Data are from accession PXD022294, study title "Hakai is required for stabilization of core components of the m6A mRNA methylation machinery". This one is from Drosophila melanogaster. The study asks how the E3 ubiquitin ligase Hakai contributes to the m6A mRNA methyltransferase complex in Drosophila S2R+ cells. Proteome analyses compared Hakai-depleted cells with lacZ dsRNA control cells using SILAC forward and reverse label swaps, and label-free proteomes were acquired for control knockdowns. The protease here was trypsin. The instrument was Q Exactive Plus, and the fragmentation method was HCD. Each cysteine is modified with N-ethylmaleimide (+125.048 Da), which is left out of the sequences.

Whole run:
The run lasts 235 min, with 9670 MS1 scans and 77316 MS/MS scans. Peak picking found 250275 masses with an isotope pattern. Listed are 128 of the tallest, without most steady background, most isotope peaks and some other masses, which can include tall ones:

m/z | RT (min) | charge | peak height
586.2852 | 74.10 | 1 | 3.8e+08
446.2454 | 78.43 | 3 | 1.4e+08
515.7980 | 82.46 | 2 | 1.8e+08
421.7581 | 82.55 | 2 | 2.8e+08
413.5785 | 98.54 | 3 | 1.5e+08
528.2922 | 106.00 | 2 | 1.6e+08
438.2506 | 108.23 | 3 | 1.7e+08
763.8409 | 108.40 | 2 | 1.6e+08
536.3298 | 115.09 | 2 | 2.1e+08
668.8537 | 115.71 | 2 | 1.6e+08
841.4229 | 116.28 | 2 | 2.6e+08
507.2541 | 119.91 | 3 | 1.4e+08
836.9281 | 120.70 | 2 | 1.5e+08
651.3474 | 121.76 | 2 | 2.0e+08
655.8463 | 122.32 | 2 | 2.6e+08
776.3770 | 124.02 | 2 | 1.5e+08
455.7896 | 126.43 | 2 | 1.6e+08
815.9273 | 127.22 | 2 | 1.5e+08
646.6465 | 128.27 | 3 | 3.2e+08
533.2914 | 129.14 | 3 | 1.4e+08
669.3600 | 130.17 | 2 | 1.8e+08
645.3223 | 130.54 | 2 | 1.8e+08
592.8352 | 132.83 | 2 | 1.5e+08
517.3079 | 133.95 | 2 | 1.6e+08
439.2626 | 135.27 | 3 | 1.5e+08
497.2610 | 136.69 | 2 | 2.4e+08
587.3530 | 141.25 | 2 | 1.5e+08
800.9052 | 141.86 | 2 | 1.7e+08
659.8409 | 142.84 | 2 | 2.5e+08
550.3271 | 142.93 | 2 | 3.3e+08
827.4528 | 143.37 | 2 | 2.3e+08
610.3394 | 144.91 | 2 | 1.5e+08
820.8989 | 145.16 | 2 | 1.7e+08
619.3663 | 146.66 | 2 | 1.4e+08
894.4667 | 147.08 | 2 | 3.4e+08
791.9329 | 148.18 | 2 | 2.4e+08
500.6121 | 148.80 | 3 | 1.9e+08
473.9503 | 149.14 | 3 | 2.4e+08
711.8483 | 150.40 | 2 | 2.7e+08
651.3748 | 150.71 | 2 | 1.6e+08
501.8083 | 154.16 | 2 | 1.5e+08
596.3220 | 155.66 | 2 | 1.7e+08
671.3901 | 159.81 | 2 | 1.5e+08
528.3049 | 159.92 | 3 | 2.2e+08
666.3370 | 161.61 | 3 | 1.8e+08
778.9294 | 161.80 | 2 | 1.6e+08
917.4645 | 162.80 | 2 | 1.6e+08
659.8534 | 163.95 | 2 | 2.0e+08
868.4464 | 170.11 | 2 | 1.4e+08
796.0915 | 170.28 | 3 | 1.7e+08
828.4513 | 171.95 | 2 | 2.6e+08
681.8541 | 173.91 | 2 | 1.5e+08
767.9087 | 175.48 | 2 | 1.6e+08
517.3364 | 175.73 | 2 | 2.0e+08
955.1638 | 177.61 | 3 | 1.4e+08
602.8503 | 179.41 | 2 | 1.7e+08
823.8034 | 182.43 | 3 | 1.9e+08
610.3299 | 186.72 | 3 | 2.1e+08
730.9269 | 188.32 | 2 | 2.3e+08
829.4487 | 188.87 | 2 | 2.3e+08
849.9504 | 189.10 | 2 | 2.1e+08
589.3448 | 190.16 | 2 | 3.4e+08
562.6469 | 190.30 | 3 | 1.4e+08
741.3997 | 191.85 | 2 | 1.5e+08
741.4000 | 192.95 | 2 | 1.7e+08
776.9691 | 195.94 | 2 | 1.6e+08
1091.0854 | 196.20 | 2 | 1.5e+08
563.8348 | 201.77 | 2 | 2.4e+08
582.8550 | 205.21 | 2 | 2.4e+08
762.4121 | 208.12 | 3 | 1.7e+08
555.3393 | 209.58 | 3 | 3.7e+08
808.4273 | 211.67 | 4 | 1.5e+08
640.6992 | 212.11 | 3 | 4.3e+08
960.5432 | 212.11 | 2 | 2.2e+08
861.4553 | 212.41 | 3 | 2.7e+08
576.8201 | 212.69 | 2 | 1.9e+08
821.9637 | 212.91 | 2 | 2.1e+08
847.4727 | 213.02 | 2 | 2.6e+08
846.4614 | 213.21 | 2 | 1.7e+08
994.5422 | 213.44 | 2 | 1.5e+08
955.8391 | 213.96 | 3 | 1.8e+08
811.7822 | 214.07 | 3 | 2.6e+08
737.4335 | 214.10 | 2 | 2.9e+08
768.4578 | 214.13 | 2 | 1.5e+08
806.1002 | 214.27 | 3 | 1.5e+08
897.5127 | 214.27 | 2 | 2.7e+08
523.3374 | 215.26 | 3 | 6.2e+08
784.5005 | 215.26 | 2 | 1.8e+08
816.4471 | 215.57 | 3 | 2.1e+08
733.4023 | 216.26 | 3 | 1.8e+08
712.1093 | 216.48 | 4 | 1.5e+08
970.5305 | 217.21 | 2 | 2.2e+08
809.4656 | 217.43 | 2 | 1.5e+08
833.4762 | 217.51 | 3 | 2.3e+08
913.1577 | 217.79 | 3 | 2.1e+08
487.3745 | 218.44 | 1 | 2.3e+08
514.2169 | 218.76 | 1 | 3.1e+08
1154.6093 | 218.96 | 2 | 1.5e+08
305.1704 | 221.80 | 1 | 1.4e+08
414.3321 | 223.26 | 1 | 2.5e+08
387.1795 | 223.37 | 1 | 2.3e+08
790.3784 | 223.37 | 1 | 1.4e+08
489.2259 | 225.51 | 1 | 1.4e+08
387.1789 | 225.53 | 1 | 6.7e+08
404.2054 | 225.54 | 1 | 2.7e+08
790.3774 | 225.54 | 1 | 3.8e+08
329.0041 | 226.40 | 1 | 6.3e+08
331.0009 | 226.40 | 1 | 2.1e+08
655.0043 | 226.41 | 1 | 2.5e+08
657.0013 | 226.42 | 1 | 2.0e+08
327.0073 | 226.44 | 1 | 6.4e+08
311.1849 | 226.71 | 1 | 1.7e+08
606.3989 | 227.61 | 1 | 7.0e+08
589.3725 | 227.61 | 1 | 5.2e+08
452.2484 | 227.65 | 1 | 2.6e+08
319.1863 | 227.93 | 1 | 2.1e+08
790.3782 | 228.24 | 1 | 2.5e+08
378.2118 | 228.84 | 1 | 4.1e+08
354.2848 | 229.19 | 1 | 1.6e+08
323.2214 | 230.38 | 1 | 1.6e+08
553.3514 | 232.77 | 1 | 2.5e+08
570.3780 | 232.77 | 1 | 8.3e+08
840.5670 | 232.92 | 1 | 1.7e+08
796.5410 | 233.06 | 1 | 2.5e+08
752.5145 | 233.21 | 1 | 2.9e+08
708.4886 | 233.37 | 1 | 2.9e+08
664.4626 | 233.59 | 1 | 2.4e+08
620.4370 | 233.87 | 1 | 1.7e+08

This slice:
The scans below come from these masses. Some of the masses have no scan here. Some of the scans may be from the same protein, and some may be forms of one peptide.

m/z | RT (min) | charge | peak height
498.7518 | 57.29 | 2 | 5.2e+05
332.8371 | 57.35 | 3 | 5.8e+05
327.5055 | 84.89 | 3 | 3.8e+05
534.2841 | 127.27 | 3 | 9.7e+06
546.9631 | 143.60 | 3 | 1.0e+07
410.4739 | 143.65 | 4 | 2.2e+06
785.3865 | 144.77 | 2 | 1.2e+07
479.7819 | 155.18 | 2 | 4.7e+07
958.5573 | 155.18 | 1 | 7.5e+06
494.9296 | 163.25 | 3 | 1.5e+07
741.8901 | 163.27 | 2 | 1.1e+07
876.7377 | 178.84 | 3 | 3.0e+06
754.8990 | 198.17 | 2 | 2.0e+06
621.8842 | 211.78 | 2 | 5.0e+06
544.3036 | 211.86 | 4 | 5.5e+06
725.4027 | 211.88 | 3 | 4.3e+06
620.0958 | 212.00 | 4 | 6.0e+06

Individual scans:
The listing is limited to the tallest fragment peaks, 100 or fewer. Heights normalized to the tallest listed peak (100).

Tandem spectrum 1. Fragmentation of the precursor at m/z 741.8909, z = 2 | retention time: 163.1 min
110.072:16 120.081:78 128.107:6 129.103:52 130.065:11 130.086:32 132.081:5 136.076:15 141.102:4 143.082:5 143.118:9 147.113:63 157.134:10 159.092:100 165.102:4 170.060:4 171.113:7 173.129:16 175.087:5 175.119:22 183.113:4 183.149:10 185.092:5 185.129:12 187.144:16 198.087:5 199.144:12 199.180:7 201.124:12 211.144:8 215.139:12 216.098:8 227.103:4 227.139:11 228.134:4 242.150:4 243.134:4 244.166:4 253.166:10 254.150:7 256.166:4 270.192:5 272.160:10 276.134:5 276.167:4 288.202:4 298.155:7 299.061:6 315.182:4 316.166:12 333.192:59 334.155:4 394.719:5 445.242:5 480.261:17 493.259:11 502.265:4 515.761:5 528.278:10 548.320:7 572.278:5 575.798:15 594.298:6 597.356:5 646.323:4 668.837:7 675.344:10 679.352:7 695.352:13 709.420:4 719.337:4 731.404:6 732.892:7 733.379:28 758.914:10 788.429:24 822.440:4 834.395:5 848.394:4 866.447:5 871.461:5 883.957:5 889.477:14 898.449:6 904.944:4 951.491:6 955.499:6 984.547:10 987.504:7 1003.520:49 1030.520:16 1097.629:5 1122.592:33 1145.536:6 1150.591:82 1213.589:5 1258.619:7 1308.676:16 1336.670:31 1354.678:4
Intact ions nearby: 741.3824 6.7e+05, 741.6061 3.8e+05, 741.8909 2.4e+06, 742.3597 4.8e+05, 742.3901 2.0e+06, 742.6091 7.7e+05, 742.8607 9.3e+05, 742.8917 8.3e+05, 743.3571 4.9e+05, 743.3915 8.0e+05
Match: IREEFITNFWK (prob. 99%)
Peaks accounted for: {"y1": 147.113, "y2": 333.192, "y3": 480.261, "y4": 594.298, "y5": 695.352, "y7": 955.499, "y9": 1213.589, "b2": 270.192, "b4": 528.278, "b5": 675.344, "b6": 788.429, "b6 2+": 394.719, "b7": 889.477, "b7 2+": 445.242, "b8": 1003.520, "b8 2+": 502.265, "b9": 1150.591, "b9 2+": 575.798, "b10": 1336.670, "b10 2+": 668.837, "y1-H2O": 129.103, "y1-NH3": 130.086, "y2-H2O": 315.182, "y2-NH3": 316.166, "b2-NH3": 253.166, "b7-H2O": 871.461, "b8-H2O 2+": 493.259, "a9": 1122.592, "a10": 1308.676, "precursor-H2O 2+": 732.892, "precursor-NH3 2+": 733.379, "internal IT-CO": 187.144, "internal TN-H2O": 198.087, "internal IT": 215.139, "internal TN": 216.098, "internal FW": 334.155, "immonium F": 120.081, "immonium W": 159.092}

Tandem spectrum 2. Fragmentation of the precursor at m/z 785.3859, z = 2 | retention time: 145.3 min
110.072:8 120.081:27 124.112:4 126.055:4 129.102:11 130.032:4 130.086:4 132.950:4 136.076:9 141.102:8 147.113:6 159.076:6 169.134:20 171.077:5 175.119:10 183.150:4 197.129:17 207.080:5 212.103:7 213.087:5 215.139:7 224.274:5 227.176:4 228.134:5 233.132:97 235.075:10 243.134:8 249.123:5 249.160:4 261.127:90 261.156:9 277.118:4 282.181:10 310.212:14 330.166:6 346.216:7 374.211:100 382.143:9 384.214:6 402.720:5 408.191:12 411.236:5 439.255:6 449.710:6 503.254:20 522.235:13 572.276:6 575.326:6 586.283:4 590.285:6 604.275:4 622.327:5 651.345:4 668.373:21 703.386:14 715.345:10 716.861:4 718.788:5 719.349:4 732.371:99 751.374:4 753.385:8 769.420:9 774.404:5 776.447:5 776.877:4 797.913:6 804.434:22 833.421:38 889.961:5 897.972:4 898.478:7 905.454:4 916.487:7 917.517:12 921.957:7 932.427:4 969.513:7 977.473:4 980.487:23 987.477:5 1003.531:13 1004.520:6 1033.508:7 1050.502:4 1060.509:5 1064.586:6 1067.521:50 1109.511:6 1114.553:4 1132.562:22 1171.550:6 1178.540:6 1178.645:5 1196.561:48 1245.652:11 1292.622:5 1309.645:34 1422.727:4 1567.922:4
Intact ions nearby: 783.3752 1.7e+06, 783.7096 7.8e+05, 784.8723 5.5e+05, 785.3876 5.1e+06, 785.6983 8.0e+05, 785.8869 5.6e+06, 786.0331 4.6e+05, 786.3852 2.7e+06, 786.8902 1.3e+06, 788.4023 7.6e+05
Match: M[Oxidation]LLESFTPLNM[Oxidation]NK (prob. 99%)
Peaks accounted for: {"y1": 147.113, "y2": 261.156, "y3": 408.191, "y4": 522.235, "y6": 732.371, "y7": 833.421, "y8": 980.487, "y9": 1067.521, "y10": 1196.561, "y11": 1309.645, "y12": 1422.727, "b2": 261.127, "b3": 374.211, "b4": 503.254, "b5": 590.285, "y1-H2O": 129.102, "y1-NH3": 130.086, "y6-CH4SO": 668.373, "y6-NH3": 715.345, "y7-CH4SO": 769.420, "y8-CH4SO": 916.487, "y9-NH3": 1050.502, "y10-CH4SO": 1132.562, "y11-CH4SO": 1245.652, "y11-NH3": 1292.622, "b2-CH4SO": 197.129, "b3-CH4SO": 310.212, "b4-CH4SO": 439.255, "b5-H2O": 572.276, "b6-H2O": 719.349, "b7-CH4SO": 774.404, "a2": 233.132, "a3": 346.216, "precursor-CH4SO 2+": 753.385, "precursor-NH3 2+": 776.877, "internal LE-CO": 215.139, "internal LL": 227.176, "internal LN": 228.134, "internal LE": 243.134, "internal FT": 249.123, "internal LES": 330.166, "immonium F": 120.081}

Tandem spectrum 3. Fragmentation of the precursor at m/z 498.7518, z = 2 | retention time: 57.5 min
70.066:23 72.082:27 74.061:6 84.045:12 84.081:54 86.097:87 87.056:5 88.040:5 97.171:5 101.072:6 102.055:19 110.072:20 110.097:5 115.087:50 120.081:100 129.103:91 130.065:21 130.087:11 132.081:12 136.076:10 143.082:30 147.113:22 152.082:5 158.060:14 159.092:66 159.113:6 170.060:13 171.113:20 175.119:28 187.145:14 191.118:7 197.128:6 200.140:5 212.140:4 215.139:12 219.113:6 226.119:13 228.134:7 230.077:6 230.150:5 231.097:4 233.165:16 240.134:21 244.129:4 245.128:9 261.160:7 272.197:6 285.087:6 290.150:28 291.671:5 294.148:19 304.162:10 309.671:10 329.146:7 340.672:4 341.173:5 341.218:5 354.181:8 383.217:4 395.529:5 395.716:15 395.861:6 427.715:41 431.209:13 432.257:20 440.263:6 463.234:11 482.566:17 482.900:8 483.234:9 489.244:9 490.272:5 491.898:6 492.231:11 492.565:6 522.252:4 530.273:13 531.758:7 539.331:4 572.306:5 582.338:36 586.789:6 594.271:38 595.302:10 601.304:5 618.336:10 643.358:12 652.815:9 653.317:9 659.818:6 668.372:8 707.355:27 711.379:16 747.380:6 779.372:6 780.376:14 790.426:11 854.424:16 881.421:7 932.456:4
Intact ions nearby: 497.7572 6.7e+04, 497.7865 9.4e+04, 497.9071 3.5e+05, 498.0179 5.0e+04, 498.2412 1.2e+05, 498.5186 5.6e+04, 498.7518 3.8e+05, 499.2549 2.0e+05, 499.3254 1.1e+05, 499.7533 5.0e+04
Match: AAFLYHM[Oxidation]K (prob. 99%)
Peaks accounted for: {"y1": 147.113, "y2": 294.148, "y3": 431.209, "y4": 594.271, "y5": 707.355, "y5 2+": 354.181, "y6": 854.424, "y6 2+": 427.715, "y7 2+": 463.234, "b2": 143.082, "b3": 290.150, "y1-H2O": 129.103, "y1-NH3": 130.087, "y2-CH4SO": 230.150, "y4-CH4SO": 530.273, "y5-CH4SO": 643.358, "y6-CH4SO": 790.426, "y6-CH4SO 2+": 395.716, "a2": 115.087, "immonium K-NH3": 84.081, "immonium L/I": 86.097, "immonium H": 110.072, "immonium F": 120.081, "immonium Y": 136.076}
Apparently also in the isolation window: WDKEANEWKER [z=3] - y1 175.119, y2 304.162, y3 432.257, y4 618.336, y5 747.380, y7 932.456

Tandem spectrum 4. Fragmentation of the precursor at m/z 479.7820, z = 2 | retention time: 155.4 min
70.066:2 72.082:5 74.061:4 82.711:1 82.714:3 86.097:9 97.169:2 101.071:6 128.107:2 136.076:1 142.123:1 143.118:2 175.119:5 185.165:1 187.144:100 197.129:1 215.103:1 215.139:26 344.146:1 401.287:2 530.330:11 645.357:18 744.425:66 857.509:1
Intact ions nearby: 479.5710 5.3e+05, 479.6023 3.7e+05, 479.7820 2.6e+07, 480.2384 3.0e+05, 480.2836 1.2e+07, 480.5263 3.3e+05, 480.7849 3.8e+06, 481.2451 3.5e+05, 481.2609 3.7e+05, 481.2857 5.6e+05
Match: TIVDELLR (prob. 99%)
Peaks accounted for: {"y1": 175.119, "y3": 401.287, "y4": 530.330, "y5": 645.357, "y6": 744.425, "y7": 857.509, "b2": 215.139, "b2-H2O": 197.129, "a1": 74.061, "a2": 187.144, "internal VD": 215.103, "internal VDE": 344.146, "immonium V": 72.082, "immonium L/I": 86.097}

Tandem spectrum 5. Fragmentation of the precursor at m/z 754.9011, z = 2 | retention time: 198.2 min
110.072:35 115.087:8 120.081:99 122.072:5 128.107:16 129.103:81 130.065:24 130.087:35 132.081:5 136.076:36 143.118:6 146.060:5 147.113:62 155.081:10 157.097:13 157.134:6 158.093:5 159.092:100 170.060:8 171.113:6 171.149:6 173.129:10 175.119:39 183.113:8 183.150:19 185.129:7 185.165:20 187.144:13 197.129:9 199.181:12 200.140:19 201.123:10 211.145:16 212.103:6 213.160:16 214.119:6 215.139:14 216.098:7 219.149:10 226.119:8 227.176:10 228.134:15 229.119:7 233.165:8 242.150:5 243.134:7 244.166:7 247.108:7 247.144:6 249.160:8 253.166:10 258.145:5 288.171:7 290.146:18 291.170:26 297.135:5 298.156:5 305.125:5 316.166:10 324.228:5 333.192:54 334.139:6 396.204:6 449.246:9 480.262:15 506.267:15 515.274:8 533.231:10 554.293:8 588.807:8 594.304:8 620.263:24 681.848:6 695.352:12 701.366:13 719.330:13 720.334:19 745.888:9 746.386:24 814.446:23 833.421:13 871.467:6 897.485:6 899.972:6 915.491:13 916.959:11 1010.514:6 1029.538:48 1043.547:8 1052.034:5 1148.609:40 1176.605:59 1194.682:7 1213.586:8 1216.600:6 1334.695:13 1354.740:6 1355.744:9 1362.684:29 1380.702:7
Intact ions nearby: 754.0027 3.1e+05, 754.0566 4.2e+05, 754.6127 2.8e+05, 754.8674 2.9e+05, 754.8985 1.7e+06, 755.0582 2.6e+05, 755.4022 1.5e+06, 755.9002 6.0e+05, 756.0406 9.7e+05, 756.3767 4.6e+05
Match: no reliable match

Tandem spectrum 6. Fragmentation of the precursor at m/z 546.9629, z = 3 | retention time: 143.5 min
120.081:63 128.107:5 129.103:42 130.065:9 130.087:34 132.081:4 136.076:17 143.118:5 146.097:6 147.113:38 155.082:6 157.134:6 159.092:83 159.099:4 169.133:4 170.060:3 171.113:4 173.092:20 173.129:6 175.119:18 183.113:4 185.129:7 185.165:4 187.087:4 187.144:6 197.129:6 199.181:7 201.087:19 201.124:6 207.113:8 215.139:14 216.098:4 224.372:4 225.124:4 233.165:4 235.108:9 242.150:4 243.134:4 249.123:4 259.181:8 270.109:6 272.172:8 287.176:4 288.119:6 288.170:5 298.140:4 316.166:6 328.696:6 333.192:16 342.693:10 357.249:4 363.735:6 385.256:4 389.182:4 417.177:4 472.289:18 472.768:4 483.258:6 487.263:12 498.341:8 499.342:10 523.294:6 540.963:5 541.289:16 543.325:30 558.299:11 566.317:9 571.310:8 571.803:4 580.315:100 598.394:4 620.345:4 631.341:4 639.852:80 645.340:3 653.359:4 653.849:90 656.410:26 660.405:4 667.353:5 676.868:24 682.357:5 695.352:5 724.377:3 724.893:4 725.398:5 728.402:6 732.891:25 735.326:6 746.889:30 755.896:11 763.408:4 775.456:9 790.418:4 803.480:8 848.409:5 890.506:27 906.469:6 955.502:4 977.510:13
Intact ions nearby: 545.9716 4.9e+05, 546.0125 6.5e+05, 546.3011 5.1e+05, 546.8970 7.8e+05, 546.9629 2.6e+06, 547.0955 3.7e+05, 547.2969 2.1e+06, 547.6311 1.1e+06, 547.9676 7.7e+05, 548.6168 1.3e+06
Relative to scan 1, the neutral mass is about 156.10 Da heavier. Recurring here: that scan's y1, y2, y5 and y7. Shifted by that mass, divided by the ion's charge: that scan's b6 2+ to 472.768 (b7 2+ here), b7 2+ to 523.294 (b8 2+ here), b8 2+ to 580.315 (b9 2+ here), b9 2+ to 653.849 (b10 2+ here), b10 2+ to 746.889 (b11 2+ here).
Match: RIREEFITNFWK (prob. 99%)
Peaks accounted for: {"y1": 147.113, "y2": 333.192, "y5": 695.352, "y7": 955.502, "b5 2+": 342.693, "b7 2+": 472.768, "b8 2+": 523.294, "b9 2+": 580.315, "b10 2+": 653.849, "b11 2+": 746.889, "y1-H2O": 129.103, "y1-NH3": 130.087, "y2-NH3": 316.166, "y6-H2O": 790.418, "y11-H2O 2+": 732.891, "b5-NH3": 667.353, "b9-H2O 2+": 571.310, "b9-NH3 2+": 571.803, "b10-NH3 2+": 645.340, "precursor-H2O 3+": 540.963, "precursor-NH3 3+": 541.289, "internal IT-CO": 187.144, "internal IT-H2O": 197.129, "internal IT": 215.139, "internal TN": 216.098, "immonium F": 120.081, "immonium W": 159.092}

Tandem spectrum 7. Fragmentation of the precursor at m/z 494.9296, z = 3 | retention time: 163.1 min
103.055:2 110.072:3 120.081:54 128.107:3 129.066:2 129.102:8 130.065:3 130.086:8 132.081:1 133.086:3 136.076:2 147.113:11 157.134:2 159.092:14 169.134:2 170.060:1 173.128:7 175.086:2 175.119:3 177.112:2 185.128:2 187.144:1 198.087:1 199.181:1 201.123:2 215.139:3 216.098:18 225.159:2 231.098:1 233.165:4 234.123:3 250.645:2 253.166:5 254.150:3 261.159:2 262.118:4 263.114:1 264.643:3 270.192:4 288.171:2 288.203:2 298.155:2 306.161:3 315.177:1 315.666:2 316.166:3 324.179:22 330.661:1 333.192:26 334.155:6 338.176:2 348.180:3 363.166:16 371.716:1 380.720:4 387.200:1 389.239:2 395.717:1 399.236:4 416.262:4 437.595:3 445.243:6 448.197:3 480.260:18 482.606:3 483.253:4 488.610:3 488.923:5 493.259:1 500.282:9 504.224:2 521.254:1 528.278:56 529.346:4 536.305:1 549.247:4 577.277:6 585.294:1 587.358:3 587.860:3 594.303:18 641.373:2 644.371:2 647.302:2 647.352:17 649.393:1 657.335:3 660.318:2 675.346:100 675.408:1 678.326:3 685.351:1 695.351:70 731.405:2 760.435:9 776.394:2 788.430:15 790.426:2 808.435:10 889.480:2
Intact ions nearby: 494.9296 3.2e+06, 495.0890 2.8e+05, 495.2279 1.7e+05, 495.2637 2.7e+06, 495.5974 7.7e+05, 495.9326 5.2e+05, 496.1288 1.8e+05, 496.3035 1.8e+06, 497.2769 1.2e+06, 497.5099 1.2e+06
The same neutral mass as scan 1, at another charge and at about the same time. Shared peaks include scan 1's b6, b7, b7 2+, y1, y2, y3, y4 and y5.
Match: IREEFITNFWK (prob. 99%)
Peaks accounted for: {"y1": 147.113, "y2": 333.192, "y3": 480.260, "y4": 594.303, "y5": 695.351, "y5 2+": 348.180, "y6": 808.435, "y10 2+": 685.351, "b2": 270.192, "b3": 399.236, "b4": 528.278, "b4 2+": 264.643, "b5": 675.346, "b5 2+": 338.176, "b6": 788.430, "b7": 889.480, "b7 2+": 445.243, "y1-H2O": 129.102, "y1-NH3": 130.086, "y2-NH3": 316.166, "y4-NH3": 577.277, "y5-NH3": 678.326, "y6-H2O": 790.426, "y6-H2O 2+": 395.717, "b2-NH3": 253.166, "b5-H2O": 657.335, "b8-H2O 2+": 493.259, "b10-NH3 2+": 660.318, "a4": 500.282, "a5": 647.352, "a6": 760.435, "precursor-H2O 3+": 488.923, "internal IT-CO": 187.144, "internal TN-H2O": 198.087, "internal IT": 215.139, "internal TN": 216.098, "internal FI-CO": 233.165, "internal NF-CO": 234.123, "internal FI": 261.159, "internal NF": 262.118, "internal FW-CO": 306.161, "internal FW": 334.155, "internal TNF": 363.166, "internal NFW": 448.197, "internal TNFW": 549.247, "immonium F": 120.081, "immonium W": 159.092}

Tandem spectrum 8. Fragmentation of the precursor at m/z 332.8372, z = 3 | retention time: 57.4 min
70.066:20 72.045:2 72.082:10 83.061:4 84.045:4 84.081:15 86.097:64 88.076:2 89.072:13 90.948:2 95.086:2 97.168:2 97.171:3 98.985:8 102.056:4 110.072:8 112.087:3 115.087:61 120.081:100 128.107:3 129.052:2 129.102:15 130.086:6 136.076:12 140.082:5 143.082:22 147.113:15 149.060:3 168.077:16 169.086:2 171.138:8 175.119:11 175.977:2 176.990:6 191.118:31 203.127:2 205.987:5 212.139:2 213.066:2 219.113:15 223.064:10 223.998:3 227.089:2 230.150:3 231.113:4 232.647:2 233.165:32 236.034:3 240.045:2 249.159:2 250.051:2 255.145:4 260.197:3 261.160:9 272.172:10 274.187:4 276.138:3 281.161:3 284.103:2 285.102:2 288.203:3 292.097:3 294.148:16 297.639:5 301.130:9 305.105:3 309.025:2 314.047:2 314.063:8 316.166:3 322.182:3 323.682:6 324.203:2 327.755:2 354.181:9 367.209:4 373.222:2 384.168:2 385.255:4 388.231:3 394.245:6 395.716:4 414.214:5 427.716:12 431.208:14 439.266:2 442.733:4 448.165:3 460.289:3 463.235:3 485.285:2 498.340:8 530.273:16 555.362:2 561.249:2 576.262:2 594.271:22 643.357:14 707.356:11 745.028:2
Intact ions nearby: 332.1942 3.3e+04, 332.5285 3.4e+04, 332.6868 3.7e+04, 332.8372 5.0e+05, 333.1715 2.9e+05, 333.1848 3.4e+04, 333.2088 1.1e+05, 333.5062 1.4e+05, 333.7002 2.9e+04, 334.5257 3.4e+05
Same neutral mass as scan 3, at another charge and at about the same time. Shared peaks include scan 3's y1, y2, y3, y4, y5, y5 2+, y6 2+ and y7 2+.
Match: AAFLYHM[Oxidation]K (prob. 99%)
Peaks accounted for: {"y1": 147.113, "y2": 294.148, "y3": 431.208, "y4": 594.271, "y4 2+": 297.639, "y5": 707.356, "y5 2+": 354.181, "y6 2+": 427.716, "y7 2+": 463.235, "b2": 143.082, "y1-H2O": 129.102, "y1-NH3": 130.086, "y2-CH4SO": 230.150, "y2-H2O": 276.138, "y3-CH4SO": 367.209, "y4-CH4SO": 530.273, "y4-H2O": 576.262, "y5-CH4SO": 643.357, "y5-CH4SO 2+": 322.182, "y6-CH4SO 2+": 395.716, "a2": 115.087, "internal AF-CO": 191.118, "internal AF": 219.113, "internal FL-CO": 233.165, "internal FL": 261.160, "internal HM[Oxidation]": 285.102, "internal YH": 301.130, "internal LYH": 414.214, "internal YHM[Oxidation]": 448.165, "internal LYHM[Oxidation]": 561.249, "immonium K-NH3": 84.081, "immonium L/I": 86.097, "immonium H": 110.072, "immonium F": 120.081, "immonium Y": 136.076}

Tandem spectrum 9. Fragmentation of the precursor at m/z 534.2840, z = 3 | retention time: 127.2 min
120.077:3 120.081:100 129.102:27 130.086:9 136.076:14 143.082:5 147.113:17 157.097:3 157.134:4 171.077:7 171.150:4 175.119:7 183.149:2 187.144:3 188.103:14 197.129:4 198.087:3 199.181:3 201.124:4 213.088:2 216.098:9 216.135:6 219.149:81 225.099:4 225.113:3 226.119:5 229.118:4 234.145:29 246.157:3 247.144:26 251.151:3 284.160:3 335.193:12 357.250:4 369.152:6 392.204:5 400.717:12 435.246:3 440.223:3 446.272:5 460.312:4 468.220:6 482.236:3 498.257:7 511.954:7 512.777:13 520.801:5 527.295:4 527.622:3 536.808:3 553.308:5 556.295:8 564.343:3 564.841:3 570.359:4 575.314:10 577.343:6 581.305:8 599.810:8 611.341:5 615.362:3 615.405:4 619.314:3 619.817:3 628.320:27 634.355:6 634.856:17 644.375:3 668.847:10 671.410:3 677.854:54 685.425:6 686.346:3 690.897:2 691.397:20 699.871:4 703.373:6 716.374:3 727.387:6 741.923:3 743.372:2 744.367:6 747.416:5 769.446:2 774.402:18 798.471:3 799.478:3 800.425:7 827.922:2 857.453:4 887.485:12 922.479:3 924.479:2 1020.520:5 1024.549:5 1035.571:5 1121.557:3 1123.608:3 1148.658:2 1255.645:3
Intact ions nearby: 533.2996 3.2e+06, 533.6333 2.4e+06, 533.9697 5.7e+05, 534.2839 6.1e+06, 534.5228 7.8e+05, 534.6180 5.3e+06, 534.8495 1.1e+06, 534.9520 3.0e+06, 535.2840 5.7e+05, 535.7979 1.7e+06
Match: FVVGSSHIYLYTSK (prob. 99%)
Peaks accounted for: {"y1": 147.113, "y2": 234.145, "y3": 335.193, "y4": 498.257, "y5": 611.341, "y6": 774.402, "y7": 887.485, "y8": 1024.549, "y8 2+": 512.777, "y9 2+": 556.295, "y10 2+": 599.810, "y11 2+": 628.320, "y12 2+": 677.854, "y13 2+": 727.387, "b2": 247.144, "y1-H2O": 129.102, "y1-NH3": 130.086, "y2-H2O": 216.135, "y7-H2O 2+": 435.246, "y11-H2O 2+": 619.314, "y12-H2O 2+": 668.847, "a2": 219.149, "internal VG": 157.097, "internal SH": 225.099, "internal HI": 251.151, "internal GSSH": 369.152, "internal HIYL": 527.295, "immonium F": 120.081, "immonium Y": 136.076, "y11-H2O 2+ isotope": 619.817}

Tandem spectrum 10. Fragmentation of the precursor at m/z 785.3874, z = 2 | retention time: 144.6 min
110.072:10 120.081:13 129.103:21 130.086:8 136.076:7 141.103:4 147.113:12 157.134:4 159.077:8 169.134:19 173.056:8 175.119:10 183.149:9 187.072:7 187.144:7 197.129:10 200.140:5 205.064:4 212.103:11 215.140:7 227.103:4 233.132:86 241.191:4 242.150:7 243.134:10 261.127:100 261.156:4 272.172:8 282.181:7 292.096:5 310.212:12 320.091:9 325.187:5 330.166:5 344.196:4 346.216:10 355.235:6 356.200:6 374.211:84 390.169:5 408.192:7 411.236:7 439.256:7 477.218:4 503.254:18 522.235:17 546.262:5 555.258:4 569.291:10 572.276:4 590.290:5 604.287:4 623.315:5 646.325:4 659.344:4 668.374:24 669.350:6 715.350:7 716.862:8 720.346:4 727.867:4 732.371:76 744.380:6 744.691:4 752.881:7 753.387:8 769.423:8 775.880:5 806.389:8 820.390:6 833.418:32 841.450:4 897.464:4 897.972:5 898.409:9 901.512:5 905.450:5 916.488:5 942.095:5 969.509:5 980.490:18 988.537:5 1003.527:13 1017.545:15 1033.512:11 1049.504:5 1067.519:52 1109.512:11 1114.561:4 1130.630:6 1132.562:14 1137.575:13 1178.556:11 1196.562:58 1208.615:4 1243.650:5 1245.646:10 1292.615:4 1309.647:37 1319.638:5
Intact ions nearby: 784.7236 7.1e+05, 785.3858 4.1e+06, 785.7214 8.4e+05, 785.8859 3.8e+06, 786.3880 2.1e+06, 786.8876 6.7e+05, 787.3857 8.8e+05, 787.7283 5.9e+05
Same precursor as scan 2. Recurring here: scan 2's y3, y4, y6, y7, y8, y9, y10 and y11.
Match: M[Oxidation]LLESFTPLNM[Oxidation]NK (prob. 99%)
Peaks accounted for: {"y1": 147.113, "y2": 261.156, "y3": 408.192, "y4": 522.235, "y6": 732.371, "y7": 833.418, "y8": 980.490, "y9": 1067.519, "y10": 1196.562, "y11": 1309.647, "b2": 261.127, "b3": 374.211, "b4": 503.254, "b5": 590.290, "y1-H2O": 129.103, "y1-NH3": 130.086, "y3-CH4SO": 344.196, "y6-CH4SO": 668.374, "y6-NH3": 715.350, "y7-CH4SO": 769.423, "y8-CH4SO": 916.488, "y9-CH4SO": 1003.527, "y9-H2O": 1049.504, "y10-CH4SO": 1132.562, "y10-H2O": 1178.556, "y11-CH4SO": 1245.646, "y11-H2O 2+": 646.325, "b2-CH4SO": 197.129, "b3-CH4SO": 310.212, "b3-H2O": 356.200, "b4-CH4SO": 439.256, "b5-H2O": 572.276, "b7-H2O": 820.390, "a2": 233.132, "a3": 346.216, "precursor-CH4SO 2+": 753.387, "internal LE-CO": 215.140, "internal LE": 243.134, "internal PLN": 325.187, "internal LES": 330.166, "immonium F": 120.081}

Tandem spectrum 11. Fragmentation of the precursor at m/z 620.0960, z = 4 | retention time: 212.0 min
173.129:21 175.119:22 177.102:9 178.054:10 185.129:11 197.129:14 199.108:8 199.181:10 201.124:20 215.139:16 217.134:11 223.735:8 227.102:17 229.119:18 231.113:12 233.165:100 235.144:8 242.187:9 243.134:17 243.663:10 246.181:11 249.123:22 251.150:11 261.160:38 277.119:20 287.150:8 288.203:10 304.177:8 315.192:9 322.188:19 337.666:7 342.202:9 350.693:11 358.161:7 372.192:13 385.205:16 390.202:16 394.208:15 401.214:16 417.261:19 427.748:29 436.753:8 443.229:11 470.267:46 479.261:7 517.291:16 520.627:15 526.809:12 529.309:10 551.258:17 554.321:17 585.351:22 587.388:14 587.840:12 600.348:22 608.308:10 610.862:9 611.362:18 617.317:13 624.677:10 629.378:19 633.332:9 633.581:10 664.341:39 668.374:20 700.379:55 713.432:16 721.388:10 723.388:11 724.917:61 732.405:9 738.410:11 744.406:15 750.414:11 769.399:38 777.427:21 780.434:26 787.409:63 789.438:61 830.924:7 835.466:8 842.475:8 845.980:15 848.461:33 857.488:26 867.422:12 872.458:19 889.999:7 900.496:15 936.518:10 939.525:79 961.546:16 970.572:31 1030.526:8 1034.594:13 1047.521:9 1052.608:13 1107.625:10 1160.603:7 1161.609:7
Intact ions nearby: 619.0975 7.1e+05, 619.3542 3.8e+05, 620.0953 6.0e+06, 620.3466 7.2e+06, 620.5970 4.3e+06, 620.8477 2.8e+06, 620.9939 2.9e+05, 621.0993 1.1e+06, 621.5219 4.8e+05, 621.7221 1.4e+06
Match: FRLPADSLEIDLHLLDFHVVK (prob. 99%)
Peaks accounted for: {"y2": 246.181, "y3 2+": 173.129, "y5": 629.378, "y5 2+": 315.192, "y6": 744.406, "y7": 857.488, "y8": 970.572, "y9": 1107.625, "y9 2+": 554.321, "y10 2+": 610.862, "y11 2+": 668.374, "y12 2+": 724.917, "y13 2+": 789.438, "y14 2+": 845.980, "y20 3+": 777.427, "b2": 304.177, "b3": 417.261, "b5": 585.351, "b6": 700.379, "b6 2+": 350.693, "b7": 787.409, "b7 2+": 394.208, "b8": 900.496, "y13-H2O 2+": 780.434, "b2-NH3": 287.150, "b7-H2O": 769.399, "b7-H2O 2+": 385.205, "internal IDL": 342.202, "internal EID": 358.161, "internal IDLH": 479.261}

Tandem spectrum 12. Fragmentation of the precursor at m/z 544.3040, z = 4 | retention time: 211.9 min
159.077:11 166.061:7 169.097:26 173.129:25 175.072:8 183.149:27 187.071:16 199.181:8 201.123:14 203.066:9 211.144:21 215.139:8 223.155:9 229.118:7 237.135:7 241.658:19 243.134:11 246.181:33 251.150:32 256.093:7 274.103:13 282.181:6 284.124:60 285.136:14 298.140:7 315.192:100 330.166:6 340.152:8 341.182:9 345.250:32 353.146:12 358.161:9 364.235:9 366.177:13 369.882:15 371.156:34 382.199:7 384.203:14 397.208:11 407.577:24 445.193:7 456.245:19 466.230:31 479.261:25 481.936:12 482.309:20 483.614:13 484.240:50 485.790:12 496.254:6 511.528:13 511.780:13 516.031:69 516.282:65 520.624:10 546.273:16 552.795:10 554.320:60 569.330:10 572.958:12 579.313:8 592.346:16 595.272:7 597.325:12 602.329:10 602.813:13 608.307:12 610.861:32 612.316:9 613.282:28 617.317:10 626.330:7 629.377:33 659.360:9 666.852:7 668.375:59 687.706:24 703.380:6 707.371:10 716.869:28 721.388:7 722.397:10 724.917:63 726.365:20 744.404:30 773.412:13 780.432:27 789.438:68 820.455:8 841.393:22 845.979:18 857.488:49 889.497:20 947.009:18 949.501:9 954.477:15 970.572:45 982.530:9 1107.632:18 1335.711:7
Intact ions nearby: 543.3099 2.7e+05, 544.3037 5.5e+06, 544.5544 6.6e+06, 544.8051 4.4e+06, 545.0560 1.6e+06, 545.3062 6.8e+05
Against scan 11, this peptide measures about 303.17 Da lighter. Recurring here: scan 11's y8, y9, y9 2+, y10 2+, y11 2+, y12 2+, y13 2+ and y14 2+. Moved by the same mass: scan 11's b5 to 282.181 (b3 here), b6 to 397.208 (b4 here), b7 to 484.240 (b5 here), b8 to 597.325 (b6 here).
Match: LPADSLEIDLHLLDFHVVK (prob. 99%)
Peaks accounted for: {"y2": 246.181, "y3": 345.250, "y3 2+": 173.129, "y4": 482.309, "y4 2+": 241.658, "y5": 629.377, "y5 2+": 315.192, "y6": 744.404, "y7": 857.488, "y8": 970.572, "y8 2+": 485.790, "y9": 1107.632, "y9 2+": 554.320, "y9 3+": 369.882, "y10 2+": 610.861, "y10 3+": 407.577, "y11 2+": 668.375, "y12 2+": 724.917, "y12 3+": 483.614, "y13 2+": 789.438, "y14 2+": 845.979, "y15 2+": 889.497, "y16 2+": 947.009, "y17 2+": 982.530, "y18 3+": 687.706, "y18 4+": 516.031, "b2": 211.144, "b3": 282.181, "b4": 397.208, "b5": 484.240, "b6": 597.325, "b7": 726.365, "b9": 954.477, "b11 2+": 602.813, "b12 2+": 659.360, "b14 2+": 773.412, "y13-H2O 2+": 780.432, "b5-H2O": 466.230, "b6-H2O": 579.313, "a2": 183.149, "a5": 456.245, "a6": 569.330, "internal AD-CO": 159.077, "internal PA": 169.097, "internal DS-CO": 175.072, "internal AD": 187.071, "internal SL": 201.123, "internal DS": 203.066, "internal LE-CO": 215.139, "internal LH-CO": 223.155, "internal ID": 229.118, "internal HV": 237.135, "internal LE": 243.134, "internal LH": 251.150, "internal ADS-H2O": 256.093, "internal ADS": 274.103, "internal PAD": 284.124, "internal FH": 285.136, "internal SLE": 330.166, "internal EID-H2O": 340.152, "internal EID": 358.161, "internal LHL": 364.235, "internal DLH": 366.177, "internal PADS": 371.156, "internal FHV": 384.203, "internal DSLE": 445.193, "internal IDLH": 479.261, "internal PADSLE": 613.282, "y18 4+ isotope": 516.282}

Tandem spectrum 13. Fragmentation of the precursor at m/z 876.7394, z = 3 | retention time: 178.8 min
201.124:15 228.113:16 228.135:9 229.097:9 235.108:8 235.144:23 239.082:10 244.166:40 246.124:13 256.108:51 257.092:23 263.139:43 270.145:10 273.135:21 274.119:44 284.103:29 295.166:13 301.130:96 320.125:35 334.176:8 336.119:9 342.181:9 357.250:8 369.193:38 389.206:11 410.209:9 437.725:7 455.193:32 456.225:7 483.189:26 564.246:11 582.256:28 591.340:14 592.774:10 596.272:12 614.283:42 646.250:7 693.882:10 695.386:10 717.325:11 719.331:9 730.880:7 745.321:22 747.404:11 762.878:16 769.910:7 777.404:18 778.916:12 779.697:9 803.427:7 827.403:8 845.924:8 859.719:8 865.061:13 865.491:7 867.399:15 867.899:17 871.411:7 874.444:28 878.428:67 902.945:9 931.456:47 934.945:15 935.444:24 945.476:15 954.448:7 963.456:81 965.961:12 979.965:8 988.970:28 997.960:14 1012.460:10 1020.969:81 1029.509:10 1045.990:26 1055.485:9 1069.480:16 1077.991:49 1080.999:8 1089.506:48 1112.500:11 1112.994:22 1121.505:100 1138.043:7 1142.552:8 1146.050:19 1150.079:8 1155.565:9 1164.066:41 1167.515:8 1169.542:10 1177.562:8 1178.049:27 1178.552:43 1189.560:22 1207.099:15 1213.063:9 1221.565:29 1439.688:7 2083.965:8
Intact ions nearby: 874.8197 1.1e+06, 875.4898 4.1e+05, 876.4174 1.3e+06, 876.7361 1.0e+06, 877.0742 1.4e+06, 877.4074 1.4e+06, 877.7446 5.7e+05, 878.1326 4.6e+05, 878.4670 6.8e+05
Match: WSLSNN[Deamidated]GNTENLLYEDADM[Oxidation]LRR (prob. 99%)
Peaks accounted for: {"y4": 591.340, "y6": 777.404, "y6 2+": 389.206, "y9 2+": 592.774, "y12 2+": 762.878, "y13 2+": 827.403, "y15 2+": 934.945, "y16 2+": 963.456, "y17 2+": 1020.969, "y18 2+": 1077.991, "y19 2+": 1121.505, "y20 2+": 1178.049, "y21 2+": 1221.565, "b2": 274.119, "y9-NH3": 1167.515, "y12-CH4SO 2+": 730.880, "y15-CH4SO 2+": 902.945, "y16-CH4SO 2+": 931.456, "y16-H2O 2+": 954.448, "y17-CH4SO 2+": 988.970, "y17-NH3 2+": 1012.460, "y18-CH4SO 2+": 1045.990, "y18-NH3 2+": 1069.480, "y19-CH4SO 2+": 1089.506, "y19-H2O 2+": 1112.500, "y19-NH3 2+": 1112.994, "y20-CH4SO 2+": 1146.050, "y20-NH3 2+": 1169.542, "y21-CH4SO 2+": 1189.560, "y21-NH3 2+": 1213.063, "b2-H2O": 256.108, "b3-H2O": 369.193, "b4-H2O": 456.225, "a2": 246.124, "y15 2+ isotope": 935.444, "y20 2+ isotope": 1178.552}

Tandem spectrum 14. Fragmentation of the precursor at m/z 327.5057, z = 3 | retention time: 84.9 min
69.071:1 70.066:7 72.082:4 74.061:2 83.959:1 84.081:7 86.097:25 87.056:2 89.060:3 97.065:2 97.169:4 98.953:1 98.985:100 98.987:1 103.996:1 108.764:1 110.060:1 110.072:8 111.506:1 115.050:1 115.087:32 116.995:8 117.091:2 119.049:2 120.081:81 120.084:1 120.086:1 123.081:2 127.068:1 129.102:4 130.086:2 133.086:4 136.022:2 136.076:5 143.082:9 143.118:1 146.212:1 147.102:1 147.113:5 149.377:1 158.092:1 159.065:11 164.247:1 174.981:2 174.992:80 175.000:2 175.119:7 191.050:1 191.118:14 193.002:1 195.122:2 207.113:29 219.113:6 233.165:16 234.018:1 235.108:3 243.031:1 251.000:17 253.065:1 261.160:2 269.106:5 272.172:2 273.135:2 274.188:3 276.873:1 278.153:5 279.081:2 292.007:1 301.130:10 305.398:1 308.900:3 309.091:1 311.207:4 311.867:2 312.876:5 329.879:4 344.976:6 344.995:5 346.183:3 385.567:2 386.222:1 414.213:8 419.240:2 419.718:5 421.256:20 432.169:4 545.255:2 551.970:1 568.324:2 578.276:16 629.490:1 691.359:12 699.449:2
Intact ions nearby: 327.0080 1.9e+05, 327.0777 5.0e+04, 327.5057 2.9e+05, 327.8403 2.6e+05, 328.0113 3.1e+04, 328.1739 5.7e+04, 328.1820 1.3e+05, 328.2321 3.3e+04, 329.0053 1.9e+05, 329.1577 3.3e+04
Compared with scan 3, this peptide measures about 15.99 Da lighter. The peaks in common include that scan's b2 and y1. Shifted by that mass, divided by the ion's charge: that scan's y2 to 278.153, y4 to 578.276, y5 to 691.359, y5 2+ to 346.183, y6 2+ to 419.718.
Match: AAFLYHMK (prob. 95%)
Peaks accounted for: {"y1": 147.113, "y1 2+": 74.061, "y2": 278.153, "y4": 578.276, "y5": 691.359, "y5 2+": 346.183, "y6 2+": 419.718, "b2": 143.082, "y1-H2O": 129.102, "y1-NH3": 130.086, "a2": 115.087, "internal LYH": 414.213, "internal YHM": 432.169, "internal LYHM": 545.255, "immonium K-NH3": 84.081, "immonium L/I": 86.097, "immonium H": 110.072, "immonium F": 120.081, "immonium Y": 136.076}

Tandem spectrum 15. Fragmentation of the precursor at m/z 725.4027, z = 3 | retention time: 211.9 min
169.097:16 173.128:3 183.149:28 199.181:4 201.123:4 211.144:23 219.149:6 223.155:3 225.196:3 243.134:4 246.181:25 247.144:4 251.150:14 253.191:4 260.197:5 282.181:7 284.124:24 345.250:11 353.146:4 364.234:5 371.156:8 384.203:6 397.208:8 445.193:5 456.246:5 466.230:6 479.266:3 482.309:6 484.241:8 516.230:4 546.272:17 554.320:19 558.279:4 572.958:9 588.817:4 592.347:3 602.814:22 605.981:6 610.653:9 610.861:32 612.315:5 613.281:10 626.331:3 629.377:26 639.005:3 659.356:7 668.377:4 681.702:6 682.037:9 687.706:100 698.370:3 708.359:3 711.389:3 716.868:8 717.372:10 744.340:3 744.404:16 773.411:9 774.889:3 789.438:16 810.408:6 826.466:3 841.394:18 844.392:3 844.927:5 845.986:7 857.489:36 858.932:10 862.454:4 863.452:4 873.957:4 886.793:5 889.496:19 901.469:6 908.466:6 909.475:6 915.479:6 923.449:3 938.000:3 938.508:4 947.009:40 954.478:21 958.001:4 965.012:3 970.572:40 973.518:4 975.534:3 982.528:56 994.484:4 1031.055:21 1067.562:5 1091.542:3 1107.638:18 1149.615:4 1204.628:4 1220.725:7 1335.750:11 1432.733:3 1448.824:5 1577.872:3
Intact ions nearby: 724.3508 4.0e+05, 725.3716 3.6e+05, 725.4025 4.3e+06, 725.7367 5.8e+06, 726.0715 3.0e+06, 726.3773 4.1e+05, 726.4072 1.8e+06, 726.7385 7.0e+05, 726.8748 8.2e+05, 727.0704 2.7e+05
The same neutral mass as scan 12, in a different charge state and at about the same time. The peaks in common include that scan's y10 2+, y11 2+, y13 2+, y14 2+, y15 2+, y16 2+, y17 2+ and y18 3+.
Match: LPADSLEIDLHLLDFHVVK (prob. 99%)
Peaks accounted for: {"y2": 246.181, "y3": 345.250, "y3 2+": 173.128, "y4": 482.309, "y5": 629.377, "y6": 744.404, "y7": 857.489, "y8": 970.572, "y9": 1107.638, "y9 2+": 554.320, "y10": 1220.725, "y10 2+": 610.861, "y11": 1335.750, "y11 2+": 668.377, "y12": 1448.824, "y13": 1577.872, "y13 2+": 789.438, "y14 2+": 845.986, "y15 2+": 889.496, "y16 2+": 947.009, "y17 2+": 982.528, "y18 2+": 1031.055, "y18 3+": 687.706, "b2": 211.144, "b3": 282.181, "b4": 397.208, "b5": 484.241, "b9": 954.478, "b10": 1067.562, "b11": 1204.628, "b11 2+": 602.814, "b12 2+": 659.356, "b14 2+": 773.411, "b16 2+": 915.479, "b17 2+": 965.012, "y16-H2O 2+": 938.000, "y17-H2O 2+": 973.518, "b5-H2O": 466.230, "b7-H2O": 708.359, "a2": 183.149, "a5": 456.246, "internal PA": 169.097, "internal SL": 201.123, "internal LH-CO": 223.155, "internal LE": 243.134, "internal LH": 251.150, "internal PAD": 284.124, "internal LHL": 364.234, "internal PADS": 371.156, "internal FHV": 384.203, "internal DSLE": 445.193, "internal PADSLE": 613.281, "y16-H2O 2+ isotope": 938.508}

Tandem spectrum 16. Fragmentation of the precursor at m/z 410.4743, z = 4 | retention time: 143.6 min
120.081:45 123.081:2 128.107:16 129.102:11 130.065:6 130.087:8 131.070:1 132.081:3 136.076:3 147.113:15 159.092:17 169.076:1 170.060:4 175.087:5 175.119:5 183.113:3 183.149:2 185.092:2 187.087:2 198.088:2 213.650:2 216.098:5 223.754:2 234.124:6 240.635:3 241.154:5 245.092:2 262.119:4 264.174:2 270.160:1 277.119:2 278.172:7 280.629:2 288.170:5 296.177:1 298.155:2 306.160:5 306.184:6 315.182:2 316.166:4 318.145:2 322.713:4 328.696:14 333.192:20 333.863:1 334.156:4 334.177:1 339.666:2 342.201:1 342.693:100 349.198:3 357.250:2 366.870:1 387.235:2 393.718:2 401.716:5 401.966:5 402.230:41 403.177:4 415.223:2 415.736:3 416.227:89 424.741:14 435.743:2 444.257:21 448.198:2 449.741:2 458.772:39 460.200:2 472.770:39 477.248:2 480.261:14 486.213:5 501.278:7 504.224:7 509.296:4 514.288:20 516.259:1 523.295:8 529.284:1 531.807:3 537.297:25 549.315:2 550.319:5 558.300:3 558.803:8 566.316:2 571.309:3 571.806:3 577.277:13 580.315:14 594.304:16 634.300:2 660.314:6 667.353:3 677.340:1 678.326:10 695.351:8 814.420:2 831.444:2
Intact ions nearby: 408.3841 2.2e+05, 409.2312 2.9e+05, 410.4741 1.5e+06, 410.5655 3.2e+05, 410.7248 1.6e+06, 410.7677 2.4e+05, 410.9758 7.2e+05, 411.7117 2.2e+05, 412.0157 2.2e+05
Same neutral mass as scan 6, at another charge and at about the same time. The peaks in common include scan 6's b5 2+, b7 2+, b8 2+, b9 2+, y1, y2 and y5.
Match: RIREEFITNFWK (prob. 99%)
Peaks accounted for: {"y1": 147.113, "y2": 333.192, "y3": 480.261, "y3 2+": 240.635, "y4": 594.304, "y5": 695.351, "b3 2+": 213.650, "b4 2+": 278.172, "b5 2+": 342.693, "b6": 831.444, "b6 2+": 416.227, "b7 2+": 472.770, "b8 2+": 523.295, "b8 3+": 349.198, "b9 2+": 580.315, "y1-H2O": 129.102, "y1-NH3": 130.087, "y2-H2O": 315.182, "y2-NH3": 316.166, "y4-NH3": 577.277, "y5-H2O": 677.340, "y5-NH3": 678.326, "y5-NH3 2+": 339.666, "b5-NH3": 667.353, "b5-NH3 2+": 334.177, "b6-NH3": 814.420, "b8-H2O 2+": 514.288, "b9-H2O 2+": 571.309, "b9-NH3 2+": 571.806, "internal TN-H2O": 198.088, "internal TN": 216.098, "internal NF-CO": 234.124, "internal NF": 262.119, "internal EF": 277.119, "internal FW-CO": 306.160, "internal FW": 334.156, "internal NFW": 448.198, "immonium F": 120.081, "immonium W": 159.092}

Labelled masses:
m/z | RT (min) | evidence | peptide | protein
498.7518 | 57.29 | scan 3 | AAFLYHM[Oxidation]K | Nup133
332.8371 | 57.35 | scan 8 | AAFLYHM[Oxidation]K | Nup133
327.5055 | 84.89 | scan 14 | AAFLYHMK | Nup133
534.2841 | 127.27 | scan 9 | FVVGSSHIYLYTSK | Nup133
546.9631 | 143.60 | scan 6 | RIREEFITNFWK | Nup133
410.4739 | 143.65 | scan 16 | RIREEFITNFWK | Nup133
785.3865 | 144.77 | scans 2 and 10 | M[Oxidation]LLESFTPLNM[Oxidation]NK | Nup133
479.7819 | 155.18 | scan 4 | TIVDELLR | Nup133
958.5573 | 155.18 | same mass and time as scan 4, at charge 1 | TIVDELLR | Nup133
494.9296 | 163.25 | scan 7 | IREEFITNFWK | Nup133
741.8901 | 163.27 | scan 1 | IREEFITNFWK | Nup133
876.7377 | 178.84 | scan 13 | WSLSNN[Deamidated]GNTENLLYEDADM[Oxidation]LRR | Nup133
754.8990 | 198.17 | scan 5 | unassigned | -
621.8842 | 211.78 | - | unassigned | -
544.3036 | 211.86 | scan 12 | LPADSLEIDLHLLDFHVVK | Nup133
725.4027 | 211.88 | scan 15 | LPADSLEIDLHLLDFHVVK | Nup133
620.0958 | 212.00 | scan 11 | FRLPADSLEIDLHLLDFHVVK | Nup133

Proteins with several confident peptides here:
- Scans 1, 2, 3, 4, 6, 7, 8, 9, 10, 11, 12, 13, 14, 15 and 16: 9 peptides of Nuclear pore complex protein Nup133 (Nup133, Q9VCW3). These scans cover residues 314-367, 399-411, 426-439, 560-567 and 575-582 of its 1200 residues.